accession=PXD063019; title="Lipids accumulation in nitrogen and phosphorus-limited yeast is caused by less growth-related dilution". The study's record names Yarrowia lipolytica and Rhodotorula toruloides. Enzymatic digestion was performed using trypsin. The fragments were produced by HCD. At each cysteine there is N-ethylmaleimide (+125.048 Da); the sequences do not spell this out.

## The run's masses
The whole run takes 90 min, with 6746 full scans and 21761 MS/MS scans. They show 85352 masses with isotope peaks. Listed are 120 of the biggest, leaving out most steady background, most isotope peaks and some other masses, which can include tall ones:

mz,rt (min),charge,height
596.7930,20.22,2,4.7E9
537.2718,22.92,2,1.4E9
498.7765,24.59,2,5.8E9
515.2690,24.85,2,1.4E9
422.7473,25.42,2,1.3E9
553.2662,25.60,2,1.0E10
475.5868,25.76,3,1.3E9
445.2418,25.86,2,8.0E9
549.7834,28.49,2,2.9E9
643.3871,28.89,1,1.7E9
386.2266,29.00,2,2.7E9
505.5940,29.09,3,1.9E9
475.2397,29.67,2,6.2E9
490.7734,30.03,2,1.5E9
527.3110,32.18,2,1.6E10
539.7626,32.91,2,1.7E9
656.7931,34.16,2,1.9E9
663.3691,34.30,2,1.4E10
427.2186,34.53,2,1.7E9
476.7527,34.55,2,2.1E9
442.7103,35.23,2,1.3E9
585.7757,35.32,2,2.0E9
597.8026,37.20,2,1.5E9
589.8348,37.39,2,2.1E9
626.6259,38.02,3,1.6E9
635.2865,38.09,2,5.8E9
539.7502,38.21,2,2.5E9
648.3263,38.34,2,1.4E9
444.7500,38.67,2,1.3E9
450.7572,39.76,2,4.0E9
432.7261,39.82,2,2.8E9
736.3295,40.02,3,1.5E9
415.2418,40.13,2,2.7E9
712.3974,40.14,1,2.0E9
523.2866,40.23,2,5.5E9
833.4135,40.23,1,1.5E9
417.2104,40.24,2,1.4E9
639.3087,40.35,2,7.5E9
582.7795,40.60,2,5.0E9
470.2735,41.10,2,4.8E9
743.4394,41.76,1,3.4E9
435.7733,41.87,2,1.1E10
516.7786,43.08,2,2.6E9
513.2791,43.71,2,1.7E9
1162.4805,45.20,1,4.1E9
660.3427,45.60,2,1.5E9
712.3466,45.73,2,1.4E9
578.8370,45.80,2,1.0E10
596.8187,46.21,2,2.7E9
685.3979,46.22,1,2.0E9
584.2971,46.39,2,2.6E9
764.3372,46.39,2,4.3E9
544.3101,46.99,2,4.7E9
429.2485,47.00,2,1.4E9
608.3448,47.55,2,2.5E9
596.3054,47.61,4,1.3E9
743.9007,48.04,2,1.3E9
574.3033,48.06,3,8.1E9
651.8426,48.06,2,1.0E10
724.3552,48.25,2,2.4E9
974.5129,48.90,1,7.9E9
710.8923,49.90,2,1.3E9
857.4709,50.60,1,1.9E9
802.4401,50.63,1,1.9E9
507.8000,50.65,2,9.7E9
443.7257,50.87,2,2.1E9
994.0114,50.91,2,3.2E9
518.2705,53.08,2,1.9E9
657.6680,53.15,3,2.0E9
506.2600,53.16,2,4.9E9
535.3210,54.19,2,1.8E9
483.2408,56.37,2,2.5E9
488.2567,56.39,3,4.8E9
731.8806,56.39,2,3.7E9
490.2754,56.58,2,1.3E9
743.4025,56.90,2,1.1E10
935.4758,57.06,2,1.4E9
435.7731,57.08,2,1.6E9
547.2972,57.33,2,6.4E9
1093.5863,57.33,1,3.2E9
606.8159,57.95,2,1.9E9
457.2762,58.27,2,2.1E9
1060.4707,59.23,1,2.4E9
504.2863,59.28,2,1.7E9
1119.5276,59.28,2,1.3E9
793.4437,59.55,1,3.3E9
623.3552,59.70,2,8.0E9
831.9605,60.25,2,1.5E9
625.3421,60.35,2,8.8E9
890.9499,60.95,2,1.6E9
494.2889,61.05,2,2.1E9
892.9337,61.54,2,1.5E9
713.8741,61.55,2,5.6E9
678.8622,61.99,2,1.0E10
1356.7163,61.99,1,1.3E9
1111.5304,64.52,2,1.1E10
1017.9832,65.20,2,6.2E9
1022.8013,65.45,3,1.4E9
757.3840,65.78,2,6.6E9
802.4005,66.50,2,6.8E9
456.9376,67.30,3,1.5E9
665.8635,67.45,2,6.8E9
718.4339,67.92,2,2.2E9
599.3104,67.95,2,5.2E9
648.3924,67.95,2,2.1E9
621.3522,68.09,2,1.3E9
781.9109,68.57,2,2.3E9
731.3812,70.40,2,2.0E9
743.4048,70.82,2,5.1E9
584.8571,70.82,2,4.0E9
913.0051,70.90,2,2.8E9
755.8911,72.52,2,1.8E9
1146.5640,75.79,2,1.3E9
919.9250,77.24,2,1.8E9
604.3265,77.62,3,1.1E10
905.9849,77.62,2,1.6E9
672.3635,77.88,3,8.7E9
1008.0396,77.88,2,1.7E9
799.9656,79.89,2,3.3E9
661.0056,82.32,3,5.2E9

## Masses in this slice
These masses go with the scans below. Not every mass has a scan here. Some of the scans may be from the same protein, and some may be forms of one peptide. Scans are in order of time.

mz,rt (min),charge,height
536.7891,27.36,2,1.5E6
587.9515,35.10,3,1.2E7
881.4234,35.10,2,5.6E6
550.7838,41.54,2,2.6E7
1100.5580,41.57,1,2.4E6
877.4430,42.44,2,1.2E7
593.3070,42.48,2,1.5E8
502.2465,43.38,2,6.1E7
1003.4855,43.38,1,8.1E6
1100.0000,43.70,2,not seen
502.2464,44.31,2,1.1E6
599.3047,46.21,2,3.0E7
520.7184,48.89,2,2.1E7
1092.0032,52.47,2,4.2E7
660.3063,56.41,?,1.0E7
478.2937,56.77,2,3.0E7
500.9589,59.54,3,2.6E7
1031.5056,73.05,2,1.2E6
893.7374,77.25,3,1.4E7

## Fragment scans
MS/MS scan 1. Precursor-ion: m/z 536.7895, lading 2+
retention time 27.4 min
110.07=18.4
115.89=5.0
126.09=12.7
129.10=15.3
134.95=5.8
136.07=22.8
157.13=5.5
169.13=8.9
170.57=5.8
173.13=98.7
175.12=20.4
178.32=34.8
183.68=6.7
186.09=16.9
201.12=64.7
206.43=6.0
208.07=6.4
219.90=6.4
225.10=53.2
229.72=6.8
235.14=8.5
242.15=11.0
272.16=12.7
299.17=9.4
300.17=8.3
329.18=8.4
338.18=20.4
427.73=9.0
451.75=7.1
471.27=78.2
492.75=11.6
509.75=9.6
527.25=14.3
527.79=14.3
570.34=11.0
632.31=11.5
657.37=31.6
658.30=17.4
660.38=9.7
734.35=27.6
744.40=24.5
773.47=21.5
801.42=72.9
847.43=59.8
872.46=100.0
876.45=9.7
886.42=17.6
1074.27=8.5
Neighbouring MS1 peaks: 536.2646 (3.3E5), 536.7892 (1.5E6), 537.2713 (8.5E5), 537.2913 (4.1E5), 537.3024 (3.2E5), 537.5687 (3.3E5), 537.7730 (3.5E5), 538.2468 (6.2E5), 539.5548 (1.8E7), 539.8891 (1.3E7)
Assigned peaks: no assignments
Potential peptides: unassigned

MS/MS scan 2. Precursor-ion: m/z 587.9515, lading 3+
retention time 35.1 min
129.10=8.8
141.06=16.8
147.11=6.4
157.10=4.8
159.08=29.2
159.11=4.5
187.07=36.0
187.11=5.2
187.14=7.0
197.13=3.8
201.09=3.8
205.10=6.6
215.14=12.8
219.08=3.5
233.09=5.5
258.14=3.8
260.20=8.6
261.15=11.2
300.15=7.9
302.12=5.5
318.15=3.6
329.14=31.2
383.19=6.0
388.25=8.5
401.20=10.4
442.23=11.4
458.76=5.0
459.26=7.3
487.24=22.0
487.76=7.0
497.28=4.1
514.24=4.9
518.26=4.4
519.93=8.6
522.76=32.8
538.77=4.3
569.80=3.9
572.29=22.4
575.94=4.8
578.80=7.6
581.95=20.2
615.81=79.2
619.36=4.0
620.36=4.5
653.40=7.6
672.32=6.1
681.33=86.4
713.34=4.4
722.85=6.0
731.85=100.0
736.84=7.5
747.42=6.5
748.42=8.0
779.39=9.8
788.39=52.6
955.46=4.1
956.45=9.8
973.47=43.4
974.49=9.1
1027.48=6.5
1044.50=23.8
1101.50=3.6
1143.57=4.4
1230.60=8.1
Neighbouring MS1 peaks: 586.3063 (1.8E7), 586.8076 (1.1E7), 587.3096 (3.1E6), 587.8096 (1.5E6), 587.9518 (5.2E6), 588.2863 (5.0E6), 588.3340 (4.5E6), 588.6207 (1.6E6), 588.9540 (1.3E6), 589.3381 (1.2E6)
Assigned peaks: 129.10 (y(1)-H2O) | 147.11 (y(1)) | 159.08 (a(2)) | 159.11 (internal SV-CO) | 187.07 (b(2)) | 187.11 (internal SV) | 187.14 (internal LT-CO) | 197.13 (internal LT-H2O) | 205.10 (internal TM-CO) | 215.14 (internal LT) | 219.08 (internal MS) | 233.09 (internal TM) | 258.14 (internal SVA) | 261.15 (y(2)) | 300.15 (b(3)) | 318.15 (internal MSV) | 383.19 (b(4)-H2O) | 401.20 (b(4)) | 487.24 (y(8)(2+)) | 518.26 (y(4)) | 522.76 (y(9)(2+)) | 572.29 (y(10)(2+)) | 581.95 (prec-H2O(3+)) | 615.81 (y(11)(2+)) | 672.32 (y(12)-H2O(2+)) | 681.33 (y(12)(2+)) | 722.85 (y(13)-H2O(2+)) | 731.85 (y(13)(2+)) | 779.39 (y(14)-H2O(2+)) | 788.39 (y(14)(2+)) | 955.46 (b(10)-H2O) | 956.45 (y(8)-NH3) | 973.47 (b(10)) | 1027.48 (y(9)-NH3) | 1044.50 (y(9)) | 1143.57 (y(10)) | 1230.60 (y(11))
Potential peptides:
  GELTMSVAPSRDQENK 0.99

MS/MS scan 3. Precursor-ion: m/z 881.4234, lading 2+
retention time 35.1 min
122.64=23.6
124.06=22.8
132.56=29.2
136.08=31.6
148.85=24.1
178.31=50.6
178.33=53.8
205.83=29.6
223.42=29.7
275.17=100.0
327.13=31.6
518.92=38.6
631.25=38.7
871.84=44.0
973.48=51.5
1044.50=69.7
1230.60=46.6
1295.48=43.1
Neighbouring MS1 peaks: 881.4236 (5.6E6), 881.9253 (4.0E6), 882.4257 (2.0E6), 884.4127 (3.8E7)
The same neutral mass as scan 2, at another charge and at about the same time. Recurring here: that scan's b(10), y(9) and y(11).
Assigned peaks: 973.48 (b(10)) | 1044.50 (y(9)) | 1230.60 (y(11))
Potential peptides:
  GELTMSVAPSRDQENK 0.60
  something unlisted 0.40

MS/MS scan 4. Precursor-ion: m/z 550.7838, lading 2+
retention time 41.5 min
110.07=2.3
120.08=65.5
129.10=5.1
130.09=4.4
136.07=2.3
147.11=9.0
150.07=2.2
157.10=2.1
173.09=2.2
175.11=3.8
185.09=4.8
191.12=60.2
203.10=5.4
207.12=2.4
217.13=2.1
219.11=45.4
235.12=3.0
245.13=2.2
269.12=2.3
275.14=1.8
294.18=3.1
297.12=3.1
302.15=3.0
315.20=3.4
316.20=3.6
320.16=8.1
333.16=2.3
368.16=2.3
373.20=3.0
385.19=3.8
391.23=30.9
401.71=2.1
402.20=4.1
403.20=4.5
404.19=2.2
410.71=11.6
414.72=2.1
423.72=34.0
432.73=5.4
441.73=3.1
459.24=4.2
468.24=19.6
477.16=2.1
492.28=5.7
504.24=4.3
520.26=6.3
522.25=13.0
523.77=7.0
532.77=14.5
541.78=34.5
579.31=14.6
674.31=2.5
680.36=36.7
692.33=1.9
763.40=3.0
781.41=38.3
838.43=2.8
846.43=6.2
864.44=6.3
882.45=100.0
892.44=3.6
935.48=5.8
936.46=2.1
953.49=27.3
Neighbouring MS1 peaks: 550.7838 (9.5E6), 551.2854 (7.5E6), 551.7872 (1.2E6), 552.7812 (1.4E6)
Assigned peaks: 120.08 (imm(F)) | 129.10 (y(1)-H2O) | 130.09 (y(1)-NH3) | 147.11 (y(1)) | 173.09 (internal AT) | 175.11 (internal TT-CO) | 185.09 (internal TT-H2O) | 191.12 (a(2)) | 203.10 (internal TT) | 217.13 (internal PF-CO) | 219.11 (b(2)) | 245.13 (internal PF) | 294.18 (y(2)) | 302.15 (b(3)-H2O) | 320.16 (b(3)) | 391.23 (y(3)) | 403.20 (b(4)-H2O) | 432.73 (y(8)-H2O(2+)) | 441.73 (y(8)(2+)) | 468.24 (y(9)-H2O(2+)) | 492.28 (y(4)) | 504.24 (b(5)-H2O) | 541.78 (prec-H2O(2+)) | 579.31 (y(5)) | 680.36 (y(6)) | 692.33 (b(7)-H2O) | 763.40 (y(7)-H2O) | 781.41 (y(7)) | 864.44 (y(8)-H2O) | 882.45 (y(8)) | 935.48 (y(9)-H2O) | 953.49 (y(9))
Potential peptides:
  FATTTSTPFK 0.99

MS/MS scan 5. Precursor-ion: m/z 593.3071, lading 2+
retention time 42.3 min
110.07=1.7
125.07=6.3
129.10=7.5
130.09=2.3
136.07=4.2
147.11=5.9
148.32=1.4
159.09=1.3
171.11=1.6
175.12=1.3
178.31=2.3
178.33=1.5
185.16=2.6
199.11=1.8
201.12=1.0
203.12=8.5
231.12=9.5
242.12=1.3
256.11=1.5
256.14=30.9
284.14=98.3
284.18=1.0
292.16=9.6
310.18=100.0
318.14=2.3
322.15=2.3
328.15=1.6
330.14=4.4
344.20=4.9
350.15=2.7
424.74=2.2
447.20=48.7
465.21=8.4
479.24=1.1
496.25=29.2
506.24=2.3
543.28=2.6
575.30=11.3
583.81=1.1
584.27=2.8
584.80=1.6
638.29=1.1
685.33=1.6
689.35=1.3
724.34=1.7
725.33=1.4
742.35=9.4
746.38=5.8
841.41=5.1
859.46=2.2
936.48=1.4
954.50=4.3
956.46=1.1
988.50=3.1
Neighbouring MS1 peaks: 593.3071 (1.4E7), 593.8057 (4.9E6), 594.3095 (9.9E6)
Assigned peaks: no assignments
Potential peptides: unidentified

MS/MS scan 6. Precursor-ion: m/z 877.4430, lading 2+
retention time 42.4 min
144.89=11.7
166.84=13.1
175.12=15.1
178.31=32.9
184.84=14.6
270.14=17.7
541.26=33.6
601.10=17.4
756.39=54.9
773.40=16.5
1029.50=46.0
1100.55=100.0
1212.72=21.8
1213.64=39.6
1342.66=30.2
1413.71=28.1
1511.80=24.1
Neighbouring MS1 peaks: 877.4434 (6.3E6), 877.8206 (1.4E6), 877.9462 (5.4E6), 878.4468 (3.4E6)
Assigned peaks: 175.12 (y(1)) | 270.14 (b(3)) | 541.26 (b(6)) | 773.40 (y(6)) | 1029.50 (y(8)) | 1100.55 (y(9)) | 1213.64 (y(10)) | 1342.66 (y(11)) | 1413.71 (y(12))
Potential peptides:
  APTAAEIAQQQQNDLR 0.99

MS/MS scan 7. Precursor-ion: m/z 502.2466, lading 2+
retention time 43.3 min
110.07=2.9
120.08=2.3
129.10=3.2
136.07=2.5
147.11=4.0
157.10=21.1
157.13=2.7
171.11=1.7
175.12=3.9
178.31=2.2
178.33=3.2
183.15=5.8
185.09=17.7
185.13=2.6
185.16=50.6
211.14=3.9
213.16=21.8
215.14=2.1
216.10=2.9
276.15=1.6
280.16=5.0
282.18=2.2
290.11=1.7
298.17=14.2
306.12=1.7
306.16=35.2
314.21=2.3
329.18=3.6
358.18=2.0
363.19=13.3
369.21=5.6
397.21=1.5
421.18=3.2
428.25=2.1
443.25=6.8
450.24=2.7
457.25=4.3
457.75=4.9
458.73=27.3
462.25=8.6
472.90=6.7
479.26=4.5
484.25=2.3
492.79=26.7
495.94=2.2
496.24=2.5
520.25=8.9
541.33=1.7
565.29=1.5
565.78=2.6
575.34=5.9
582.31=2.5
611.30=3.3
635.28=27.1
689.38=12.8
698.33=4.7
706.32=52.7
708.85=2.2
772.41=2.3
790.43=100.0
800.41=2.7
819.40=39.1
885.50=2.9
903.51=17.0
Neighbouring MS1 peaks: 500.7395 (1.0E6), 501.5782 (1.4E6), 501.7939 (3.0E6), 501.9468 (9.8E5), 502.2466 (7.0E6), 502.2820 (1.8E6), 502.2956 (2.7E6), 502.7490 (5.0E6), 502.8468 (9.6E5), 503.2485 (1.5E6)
Assigned peaks: 157.10 (a(2)) | 157.13 (internal LA-CO) | 175.12 (y(1)) | 183.15 (internal PL-CO) | 185.09 (b(2)) | 185.13 (internal LA) | 211.14 (internal PL) | 280.16 (b(3)-H2O) | 282.18 (internal PLA) | 298.17 (b(3)) | 306.16 (y(2)) | 369.21 (b(4)) | 397.21 (internal PLAD) | 421.18 (y(3)) | 458.73 (y(8)(2+)) | 520.25 (y(4)) | 611.30 (internal PLADVD) | 635.28 (y(5)) | 698.33 (b(7)) | 706.32 (y(6)) | 819.40 (y(7))
Potential peptides:
  SPLADVDMR 0.99

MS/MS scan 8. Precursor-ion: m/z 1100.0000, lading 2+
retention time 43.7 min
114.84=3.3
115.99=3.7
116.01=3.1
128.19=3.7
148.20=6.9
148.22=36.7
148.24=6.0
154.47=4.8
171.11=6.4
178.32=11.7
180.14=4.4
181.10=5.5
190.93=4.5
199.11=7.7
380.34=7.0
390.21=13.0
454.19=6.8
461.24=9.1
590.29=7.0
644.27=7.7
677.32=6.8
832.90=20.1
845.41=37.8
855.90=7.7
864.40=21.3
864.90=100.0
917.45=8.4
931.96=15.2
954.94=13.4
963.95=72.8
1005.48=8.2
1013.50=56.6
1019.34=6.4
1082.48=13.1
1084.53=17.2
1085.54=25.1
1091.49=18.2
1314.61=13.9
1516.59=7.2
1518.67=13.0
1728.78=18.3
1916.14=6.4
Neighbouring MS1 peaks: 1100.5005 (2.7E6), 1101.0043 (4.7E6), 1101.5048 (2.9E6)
Assigned peaks: 390.21 (y(4)) | 454.19 (b(5)-H2O) | 461.24 (y(5)) | 590.29 (y(6)) | 644.27 (internal PLGM[+15.9949]ND) | 677.32 (y(7)) | 845.41 (y(9)) | 855.90 (y(18)-NH3(2+)) | 864.40 (y(18)(2+)) | 954.94 (y(20)-NH3(2+)) | 1005.48 (y(21)-NH3(2+)) | 1013.50 (y(11)) | 1084.53 (y(12)) | 1091.49 (prec-NH3(2+))
Potential peptides:
  DGTPTPLGM[+15.9949]NDAPAPASEAGSAR 0.90

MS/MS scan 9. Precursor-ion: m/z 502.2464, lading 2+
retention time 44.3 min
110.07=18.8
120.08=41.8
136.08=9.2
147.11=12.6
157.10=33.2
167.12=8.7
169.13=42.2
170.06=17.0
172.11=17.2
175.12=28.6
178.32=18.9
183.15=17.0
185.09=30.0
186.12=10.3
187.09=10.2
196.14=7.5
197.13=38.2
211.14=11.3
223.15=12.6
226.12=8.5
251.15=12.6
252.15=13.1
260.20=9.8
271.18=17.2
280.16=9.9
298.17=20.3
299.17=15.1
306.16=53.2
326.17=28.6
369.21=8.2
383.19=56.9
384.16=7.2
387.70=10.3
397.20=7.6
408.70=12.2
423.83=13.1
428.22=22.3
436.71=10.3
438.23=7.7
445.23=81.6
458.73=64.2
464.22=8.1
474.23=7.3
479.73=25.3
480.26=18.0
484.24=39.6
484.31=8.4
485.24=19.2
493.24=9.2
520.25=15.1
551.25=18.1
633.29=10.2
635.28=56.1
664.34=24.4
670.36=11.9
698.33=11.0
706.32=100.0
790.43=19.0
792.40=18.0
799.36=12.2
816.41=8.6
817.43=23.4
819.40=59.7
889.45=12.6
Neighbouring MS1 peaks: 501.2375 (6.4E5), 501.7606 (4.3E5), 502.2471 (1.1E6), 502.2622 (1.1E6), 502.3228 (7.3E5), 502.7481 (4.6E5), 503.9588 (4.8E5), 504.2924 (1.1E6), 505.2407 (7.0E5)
Same precursor as scan 7. The peaks in common include scan 7's b(7), y(1), y(2), y(4), y(5), y(6), y(7) and y(8)(2+).
Assigned peaks: 157.10 (a(2)) | 175.12 (y(1)) | 185.09 (b(2)) | 280.16 (b(3)-H2O) | 298.17 (b(3)) | 306.16 (y(2)) | 369.21 (b(4)) | 397.20 (internal PLAD) | 458.73 (y(8)(2+)) | 484.24 (b(5)) | 493.24 (prec-H2O(2+)) | 520.25 (y(4)) | 635.28 (y(5)) | 698.33 (b(7)) | 706.32 (y(6)) | 819.40 (y(7))
Potential peptides:
  SPLADVDMR 0.99

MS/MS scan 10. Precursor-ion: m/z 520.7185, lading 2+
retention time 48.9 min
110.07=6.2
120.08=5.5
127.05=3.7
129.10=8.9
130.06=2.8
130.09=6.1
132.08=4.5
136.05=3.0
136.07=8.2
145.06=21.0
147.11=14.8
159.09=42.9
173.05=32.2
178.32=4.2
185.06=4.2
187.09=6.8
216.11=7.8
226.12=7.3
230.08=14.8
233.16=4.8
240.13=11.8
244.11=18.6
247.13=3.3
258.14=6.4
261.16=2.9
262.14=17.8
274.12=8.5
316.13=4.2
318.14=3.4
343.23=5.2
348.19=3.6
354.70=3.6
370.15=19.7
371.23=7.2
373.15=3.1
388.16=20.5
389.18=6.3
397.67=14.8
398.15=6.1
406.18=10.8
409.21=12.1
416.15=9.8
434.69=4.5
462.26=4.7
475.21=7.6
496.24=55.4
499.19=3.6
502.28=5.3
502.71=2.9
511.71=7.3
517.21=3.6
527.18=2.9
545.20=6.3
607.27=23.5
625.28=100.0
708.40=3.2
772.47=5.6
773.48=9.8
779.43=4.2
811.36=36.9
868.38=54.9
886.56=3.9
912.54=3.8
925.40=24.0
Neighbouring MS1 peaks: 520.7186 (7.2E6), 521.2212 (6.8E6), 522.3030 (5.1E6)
Assigned peaks: no assignments
Potential peptides: unidentified

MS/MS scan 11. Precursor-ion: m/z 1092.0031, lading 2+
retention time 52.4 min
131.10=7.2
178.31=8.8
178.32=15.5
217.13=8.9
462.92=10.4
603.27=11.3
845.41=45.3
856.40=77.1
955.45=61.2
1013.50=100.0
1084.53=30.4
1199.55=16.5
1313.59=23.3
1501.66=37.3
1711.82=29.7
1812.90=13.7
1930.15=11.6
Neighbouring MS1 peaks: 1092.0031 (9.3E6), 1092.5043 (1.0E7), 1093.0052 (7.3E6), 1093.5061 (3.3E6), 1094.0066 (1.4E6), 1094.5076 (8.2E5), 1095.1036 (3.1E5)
Against scan 8, the neutral mass is about 15.99 Da lighter. Shared peaks include scan 8's y(9), y(11) and y(12). Moved by the same mass, divided by the ion's charge: scan 8's y(18)(2+) to 856.40.
Assigned peaks: 845.41 (y(9)) | 856.40 (y(18)(2+)) | 955.45 (y(20)(2+)) | 1013.50 (y(11)) | 1084.53 (y(12)) | 1199.55 (y(13)) | 1313.59 (y(14)) | 1501.66 (y(16))
Potential peptides:
  DGTPTPLGMNDAPAPASEAGSAR 0.90

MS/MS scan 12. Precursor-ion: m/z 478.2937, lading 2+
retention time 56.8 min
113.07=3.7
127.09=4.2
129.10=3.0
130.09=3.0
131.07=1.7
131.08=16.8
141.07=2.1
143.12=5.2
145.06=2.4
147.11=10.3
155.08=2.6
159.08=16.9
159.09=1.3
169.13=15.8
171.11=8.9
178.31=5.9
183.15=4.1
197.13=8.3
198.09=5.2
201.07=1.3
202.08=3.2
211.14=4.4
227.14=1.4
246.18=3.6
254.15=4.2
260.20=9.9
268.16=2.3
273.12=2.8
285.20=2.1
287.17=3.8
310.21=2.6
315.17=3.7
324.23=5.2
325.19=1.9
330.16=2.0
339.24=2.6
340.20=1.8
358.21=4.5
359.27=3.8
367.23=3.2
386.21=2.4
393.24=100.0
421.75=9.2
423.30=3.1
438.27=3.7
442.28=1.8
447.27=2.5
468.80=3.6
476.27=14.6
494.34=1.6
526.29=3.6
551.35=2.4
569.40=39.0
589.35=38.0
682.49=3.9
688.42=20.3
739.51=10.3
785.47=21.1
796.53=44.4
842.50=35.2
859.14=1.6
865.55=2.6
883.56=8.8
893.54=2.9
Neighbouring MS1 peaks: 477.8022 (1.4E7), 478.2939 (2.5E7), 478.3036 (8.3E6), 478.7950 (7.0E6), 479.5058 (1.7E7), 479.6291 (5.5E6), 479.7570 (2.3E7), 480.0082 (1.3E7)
Assigned peaks: 127.09 (internal GP-CO) | 129.10 (y(1)-H2O) | 130.09 (y(1)-NH3) | 143.12 (a(2)) | 147.11 (y(1)) | 155.08 (internal GP) | 169.13 (internal PV-CO) | 171.11 (b(2)) | 197.13 (internal PV) | 254.15 (internal GPV) | 260.20 (y(2)) | 268.16 (b(3)) | 310.21 (internal PVL) | 330.16 (internal LSE) | 339.24 (a(4)) | 367.23 (b(4)) | 393.24 (y(7)(2+)) | 421.75 (y(8)(2+)) | 476.27 (y(4)) | 526.29 (internal PVLSE) | 589.35 (y(5)) | 688.42 (y(6)) | 785.47 (y(7)) | 842.50 (y(8))
Potential peptides:
  LGPVLSELK 0.99
Probably co-isolated: ASGGLPIIVK/2 at m/z 477.80, with 159.08 (b(2)) | 246.18 (y(2)) | 273.12 (b(4)) | 359.27 (y(3)) | 569.40 (y(5)) | 682.49 (y(6)) | 739.51 (y(7)) | 796.53 (y(8)) | 883.56 (y(9))

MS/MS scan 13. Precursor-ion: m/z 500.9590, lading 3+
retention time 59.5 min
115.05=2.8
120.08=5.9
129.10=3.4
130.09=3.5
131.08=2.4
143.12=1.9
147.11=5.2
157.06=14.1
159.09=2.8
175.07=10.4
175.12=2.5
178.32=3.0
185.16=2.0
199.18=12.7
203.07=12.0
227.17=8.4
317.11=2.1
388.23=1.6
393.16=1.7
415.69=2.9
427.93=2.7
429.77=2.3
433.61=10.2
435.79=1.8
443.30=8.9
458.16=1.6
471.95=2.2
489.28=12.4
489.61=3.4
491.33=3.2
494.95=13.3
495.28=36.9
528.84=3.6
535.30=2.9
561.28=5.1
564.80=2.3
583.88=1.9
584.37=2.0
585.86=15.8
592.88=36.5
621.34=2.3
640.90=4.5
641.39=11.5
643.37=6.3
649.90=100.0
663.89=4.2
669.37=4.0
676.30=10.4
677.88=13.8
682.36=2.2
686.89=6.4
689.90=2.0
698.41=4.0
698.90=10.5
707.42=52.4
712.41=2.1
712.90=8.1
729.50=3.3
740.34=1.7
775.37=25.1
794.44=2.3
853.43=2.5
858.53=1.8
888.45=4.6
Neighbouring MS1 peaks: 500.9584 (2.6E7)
Assigned peaks: 129.10 (y(1)-H2O) | 130.09 (y(1)-NH3) | 147.11 (y(1)) | 159.09 (imm(W)) | 175.07 (a(2)) | 203.07 (b(2)) | 317.11 (b(3)) | 433.61 (y(10)(3+)) | 443.30 (y(7)(2+)) | 471.95 (y(11)(3+)) | 491.33 (y(8)-NH3(2+)) | 494.95 (prec-H2O(3+)) | 495.28 (prec-NH3(3+)) | 564.80 (b(9)(2+)) | 583.88 (y(9)-H2O(2+)) | 584.37 (y(9)-NH3(2+)) | 592.88 (y(9)(2+)) | 621.34 (b(10)(2+)) | 640.90 (y(10)-H2O(2+)) | 641.39 (y(10)-NH3(2+)) | 649.90 (y(10)(2+)) | 669.37 (b(11)-NH3(2+)) | 677.88 (b(11)(2+)) | 698.41 (y(11)-H2O(2+)) | 698.90 (y(11)-NH3(2+)) | 707.42 (y(11)(2+)) | 729.50 (y(6)) | 853.43 (b(7)-H2O)
Potential peptides:
  SDNWLRVTRILK 0.99
Probably co-isolated: LLVDAWER/2 at m/z 501.27, with 175.12 (y(1)) | 227.17 (b(2)) | 561.28 (y(4)) | 676.30 (y(5)) | 775.37 (y(6)) | 888.45 (y(7))

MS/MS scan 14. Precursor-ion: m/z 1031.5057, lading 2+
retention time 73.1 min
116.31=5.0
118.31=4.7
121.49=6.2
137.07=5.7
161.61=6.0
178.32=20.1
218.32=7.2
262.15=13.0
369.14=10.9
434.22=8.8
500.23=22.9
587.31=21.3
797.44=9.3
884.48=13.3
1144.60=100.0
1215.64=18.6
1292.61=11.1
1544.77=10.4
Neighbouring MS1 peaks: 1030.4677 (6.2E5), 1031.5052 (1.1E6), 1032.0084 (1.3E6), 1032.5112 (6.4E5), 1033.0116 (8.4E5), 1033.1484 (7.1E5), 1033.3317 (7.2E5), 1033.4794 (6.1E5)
Assigned peaks: 262.15 (y(2)) | 500.23 (b(5)-H2O) | 587.31 (y(5)) | 797.44 (y(7)) | 884.48 (y(8)) | 1144.60 (y(10)) | 1215.64 (y(11)) | 1544.77 (y(15))
Potential peptides:
  [+42.0106]-SSTSLGNGTAPYSPLPLDSR 0.90

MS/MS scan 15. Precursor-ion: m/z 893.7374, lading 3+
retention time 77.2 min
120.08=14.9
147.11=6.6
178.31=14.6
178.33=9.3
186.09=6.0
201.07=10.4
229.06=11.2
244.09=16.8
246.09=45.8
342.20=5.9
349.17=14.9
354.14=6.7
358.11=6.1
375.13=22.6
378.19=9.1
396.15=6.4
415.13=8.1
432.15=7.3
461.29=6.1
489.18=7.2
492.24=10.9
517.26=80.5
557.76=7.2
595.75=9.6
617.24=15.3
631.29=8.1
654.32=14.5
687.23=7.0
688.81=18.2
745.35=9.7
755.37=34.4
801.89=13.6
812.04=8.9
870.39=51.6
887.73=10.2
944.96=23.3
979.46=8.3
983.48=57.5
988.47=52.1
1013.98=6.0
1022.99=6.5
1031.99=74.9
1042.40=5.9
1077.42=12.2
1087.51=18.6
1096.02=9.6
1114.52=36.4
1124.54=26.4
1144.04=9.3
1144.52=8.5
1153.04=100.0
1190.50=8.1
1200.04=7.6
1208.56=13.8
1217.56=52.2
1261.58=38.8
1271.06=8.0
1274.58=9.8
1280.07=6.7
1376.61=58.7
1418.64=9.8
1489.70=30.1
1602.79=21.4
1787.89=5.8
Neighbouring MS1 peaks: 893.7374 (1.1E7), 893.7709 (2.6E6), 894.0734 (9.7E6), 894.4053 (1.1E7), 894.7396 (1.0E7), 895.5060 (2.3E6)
Assigned peaks: 120.08 (imm(F)) | 147.11 (y(1)) | 186.09 (internal GQ) | 229.06 (b(2)-NH3) | 244.09 (internal NE) | 246.09 (b(2)) | 342.20 (internal LLD) | 349.17 (y(3)) | 354.14 (internal DTH) | 358.11 (b(3)-NH3) | 375.13 (b(3)) | 378.19 (y(7)(2+)) | 415.13 (b(4)-NH3) | 432.15 (b(4)) | 489.18 (b(5)) | 492.24 (y(9)(2+)) | 517.26 (y(5)) | 557.76 (y(10)(2+)) | 617.24 (b(6)) | 631.29 (y(11)(2+)) | 654.32 (y(6)) | 687.23 (b(7)-NH3) | 688.81 (y(12)(2+)) | 745.35 (y(13)(2+)) | 755.37 (y(7)) | 801.89 (y(14)(2+)) | 812.04 (y(23)(3+)) | 870.39 (y(8)) | 887.73 (prec-H2O(3+)) | 944.96 (y(17)(2+)) | 979.46 (y(18)-H2O(2+)) | 983.48 (y(9)) | 988.47 (y(18)(2+)) | 1022.99 (y(19)-H2O(2+)) | 1031.99 (y(19)(2+)) | 1077.42 (b(11)) | 1087.51 (y(20)-NH3(2+)) | 1096.02 (y(20)(2+)) | 1114.52 (y(10)) | 1124.54 (y(21)(2+)) | 1144.04 (y(22)-H2O(2+)) | 1144.52 (y(22)-NH3(2+)) | 1153.04 (y(22)(2+)) | 1190.50 (b(12)) | 1208.56 (y(23)-H2O(2+)) | 1217.56 (y(23)(2+)) | 1261.58 (y(11)) | 1274.58 (y(24)(2+)) | 1376.61 (y(12)) | 1418.64 (b(14)) | 1489.70 (y(13)) | 1602.79 (y(14))
Potential peptides:
  MNEGGQSSTGQLLDFMIDTHPASDK 0.99

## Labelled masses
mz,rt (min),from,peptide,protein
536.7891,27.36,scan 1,no label,-
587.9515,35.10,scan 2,GELTMSVAPSRDQENK,FGENESH: predicted gene_13.232 protein (A0A0K3CTJ5)
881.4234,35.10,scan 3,GELTMSVAPSRDQENK (uncertain),"FGENESH: predicted gene_13.232 protein (A0A0K3CTJ5), if the peptide is right"
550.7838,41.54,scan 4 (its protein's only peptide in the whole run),FATTTSTPFK,Chloride channel proteink (A0A511KGS0) (rests on one peptide)
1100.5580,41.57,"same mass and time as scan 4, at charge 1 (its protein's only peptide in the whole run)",FATTTSTPFK,Chloride channel proteink (A0A511KGS0) (rests on one peptide)
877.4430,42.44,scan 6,APTAAEIAQQQQNDLR,ATPase (A0A2T0A3B3)
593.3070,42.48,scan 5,no label,-
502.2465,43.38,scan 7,SPLADVDMR,RHTO0S08e07008g1_1 (A0A061B7J6)
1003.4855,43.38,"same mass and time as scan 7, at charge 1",SPLADVDMR,RHTO0S08e07008g1_1 (A0A061B7J6)
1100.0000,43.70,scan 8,DGTPTPLGM[+15.9949]NDAPAPASEAGSAR,ATPase (A0A2T0A3B3)
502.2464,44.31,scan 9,SPLADVDMR,RHTO0S08e07008g1_1 (A0A061B7J6)
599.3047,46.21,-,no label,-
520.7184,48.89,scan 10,no label,-
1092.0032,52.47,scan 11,DGTPTPLGMNDAPAPASEAGSAR,ATPase (A0A2T0A3B3)
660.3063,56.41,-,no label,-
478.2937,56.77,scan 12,LGPVLSELK,ATPase (A0A2T0A3B3)
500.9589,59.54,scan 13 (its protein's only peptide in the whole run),SDNWLRVTRILK,BY PROTMAP: gi|472586502|gb|EMS24021.1| opioid growth factor receptor-like protein [Rhodosporidium toruloides NP11] gi|647397906|emb|CDR41317.1| RHTO0S06e00650g1_1 [Rhodosporidium toruloides] (A0A0K3C8P3) (rests on one peptide)
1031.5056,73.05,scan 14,[+42.0106]-SSTSLGNGTAPYSPLPLDSR,FGENESH: predicted gene_13.232 protein (A0A0K3CTJ5)
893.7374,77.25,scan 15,MNEGGQSSTGQLLDFMIDTHPASDK,RHTO0S08e07008g1_1 (A0A061B7J6)

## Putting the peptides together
- Scans 2 and 14: 2 peptides of FGENESH: predicted gene_13.232 protein (FGENESH: predicted gene_13.232, A0A0K3CTJ5). These scans cover residues 21-40 and 539-554 of its 630 residues. Scan 3 may belong here too.
- Scans 6, 8, 11 and 12: 3 peptides of ATPase (AAT19DRAFT_16433, A0A2T0A3B3). These scans cover residues 1036-1051, 1060-1068 and 1450-1472 of its 1565 residues.
- Scans 7, 9 and 15: 2 peptides of RHTO0S08e07008g1_1 (RHTO0S_08e07008g, A0A061B7J6). These scans cover residues 345-369 and 419-427 of its 600 residues.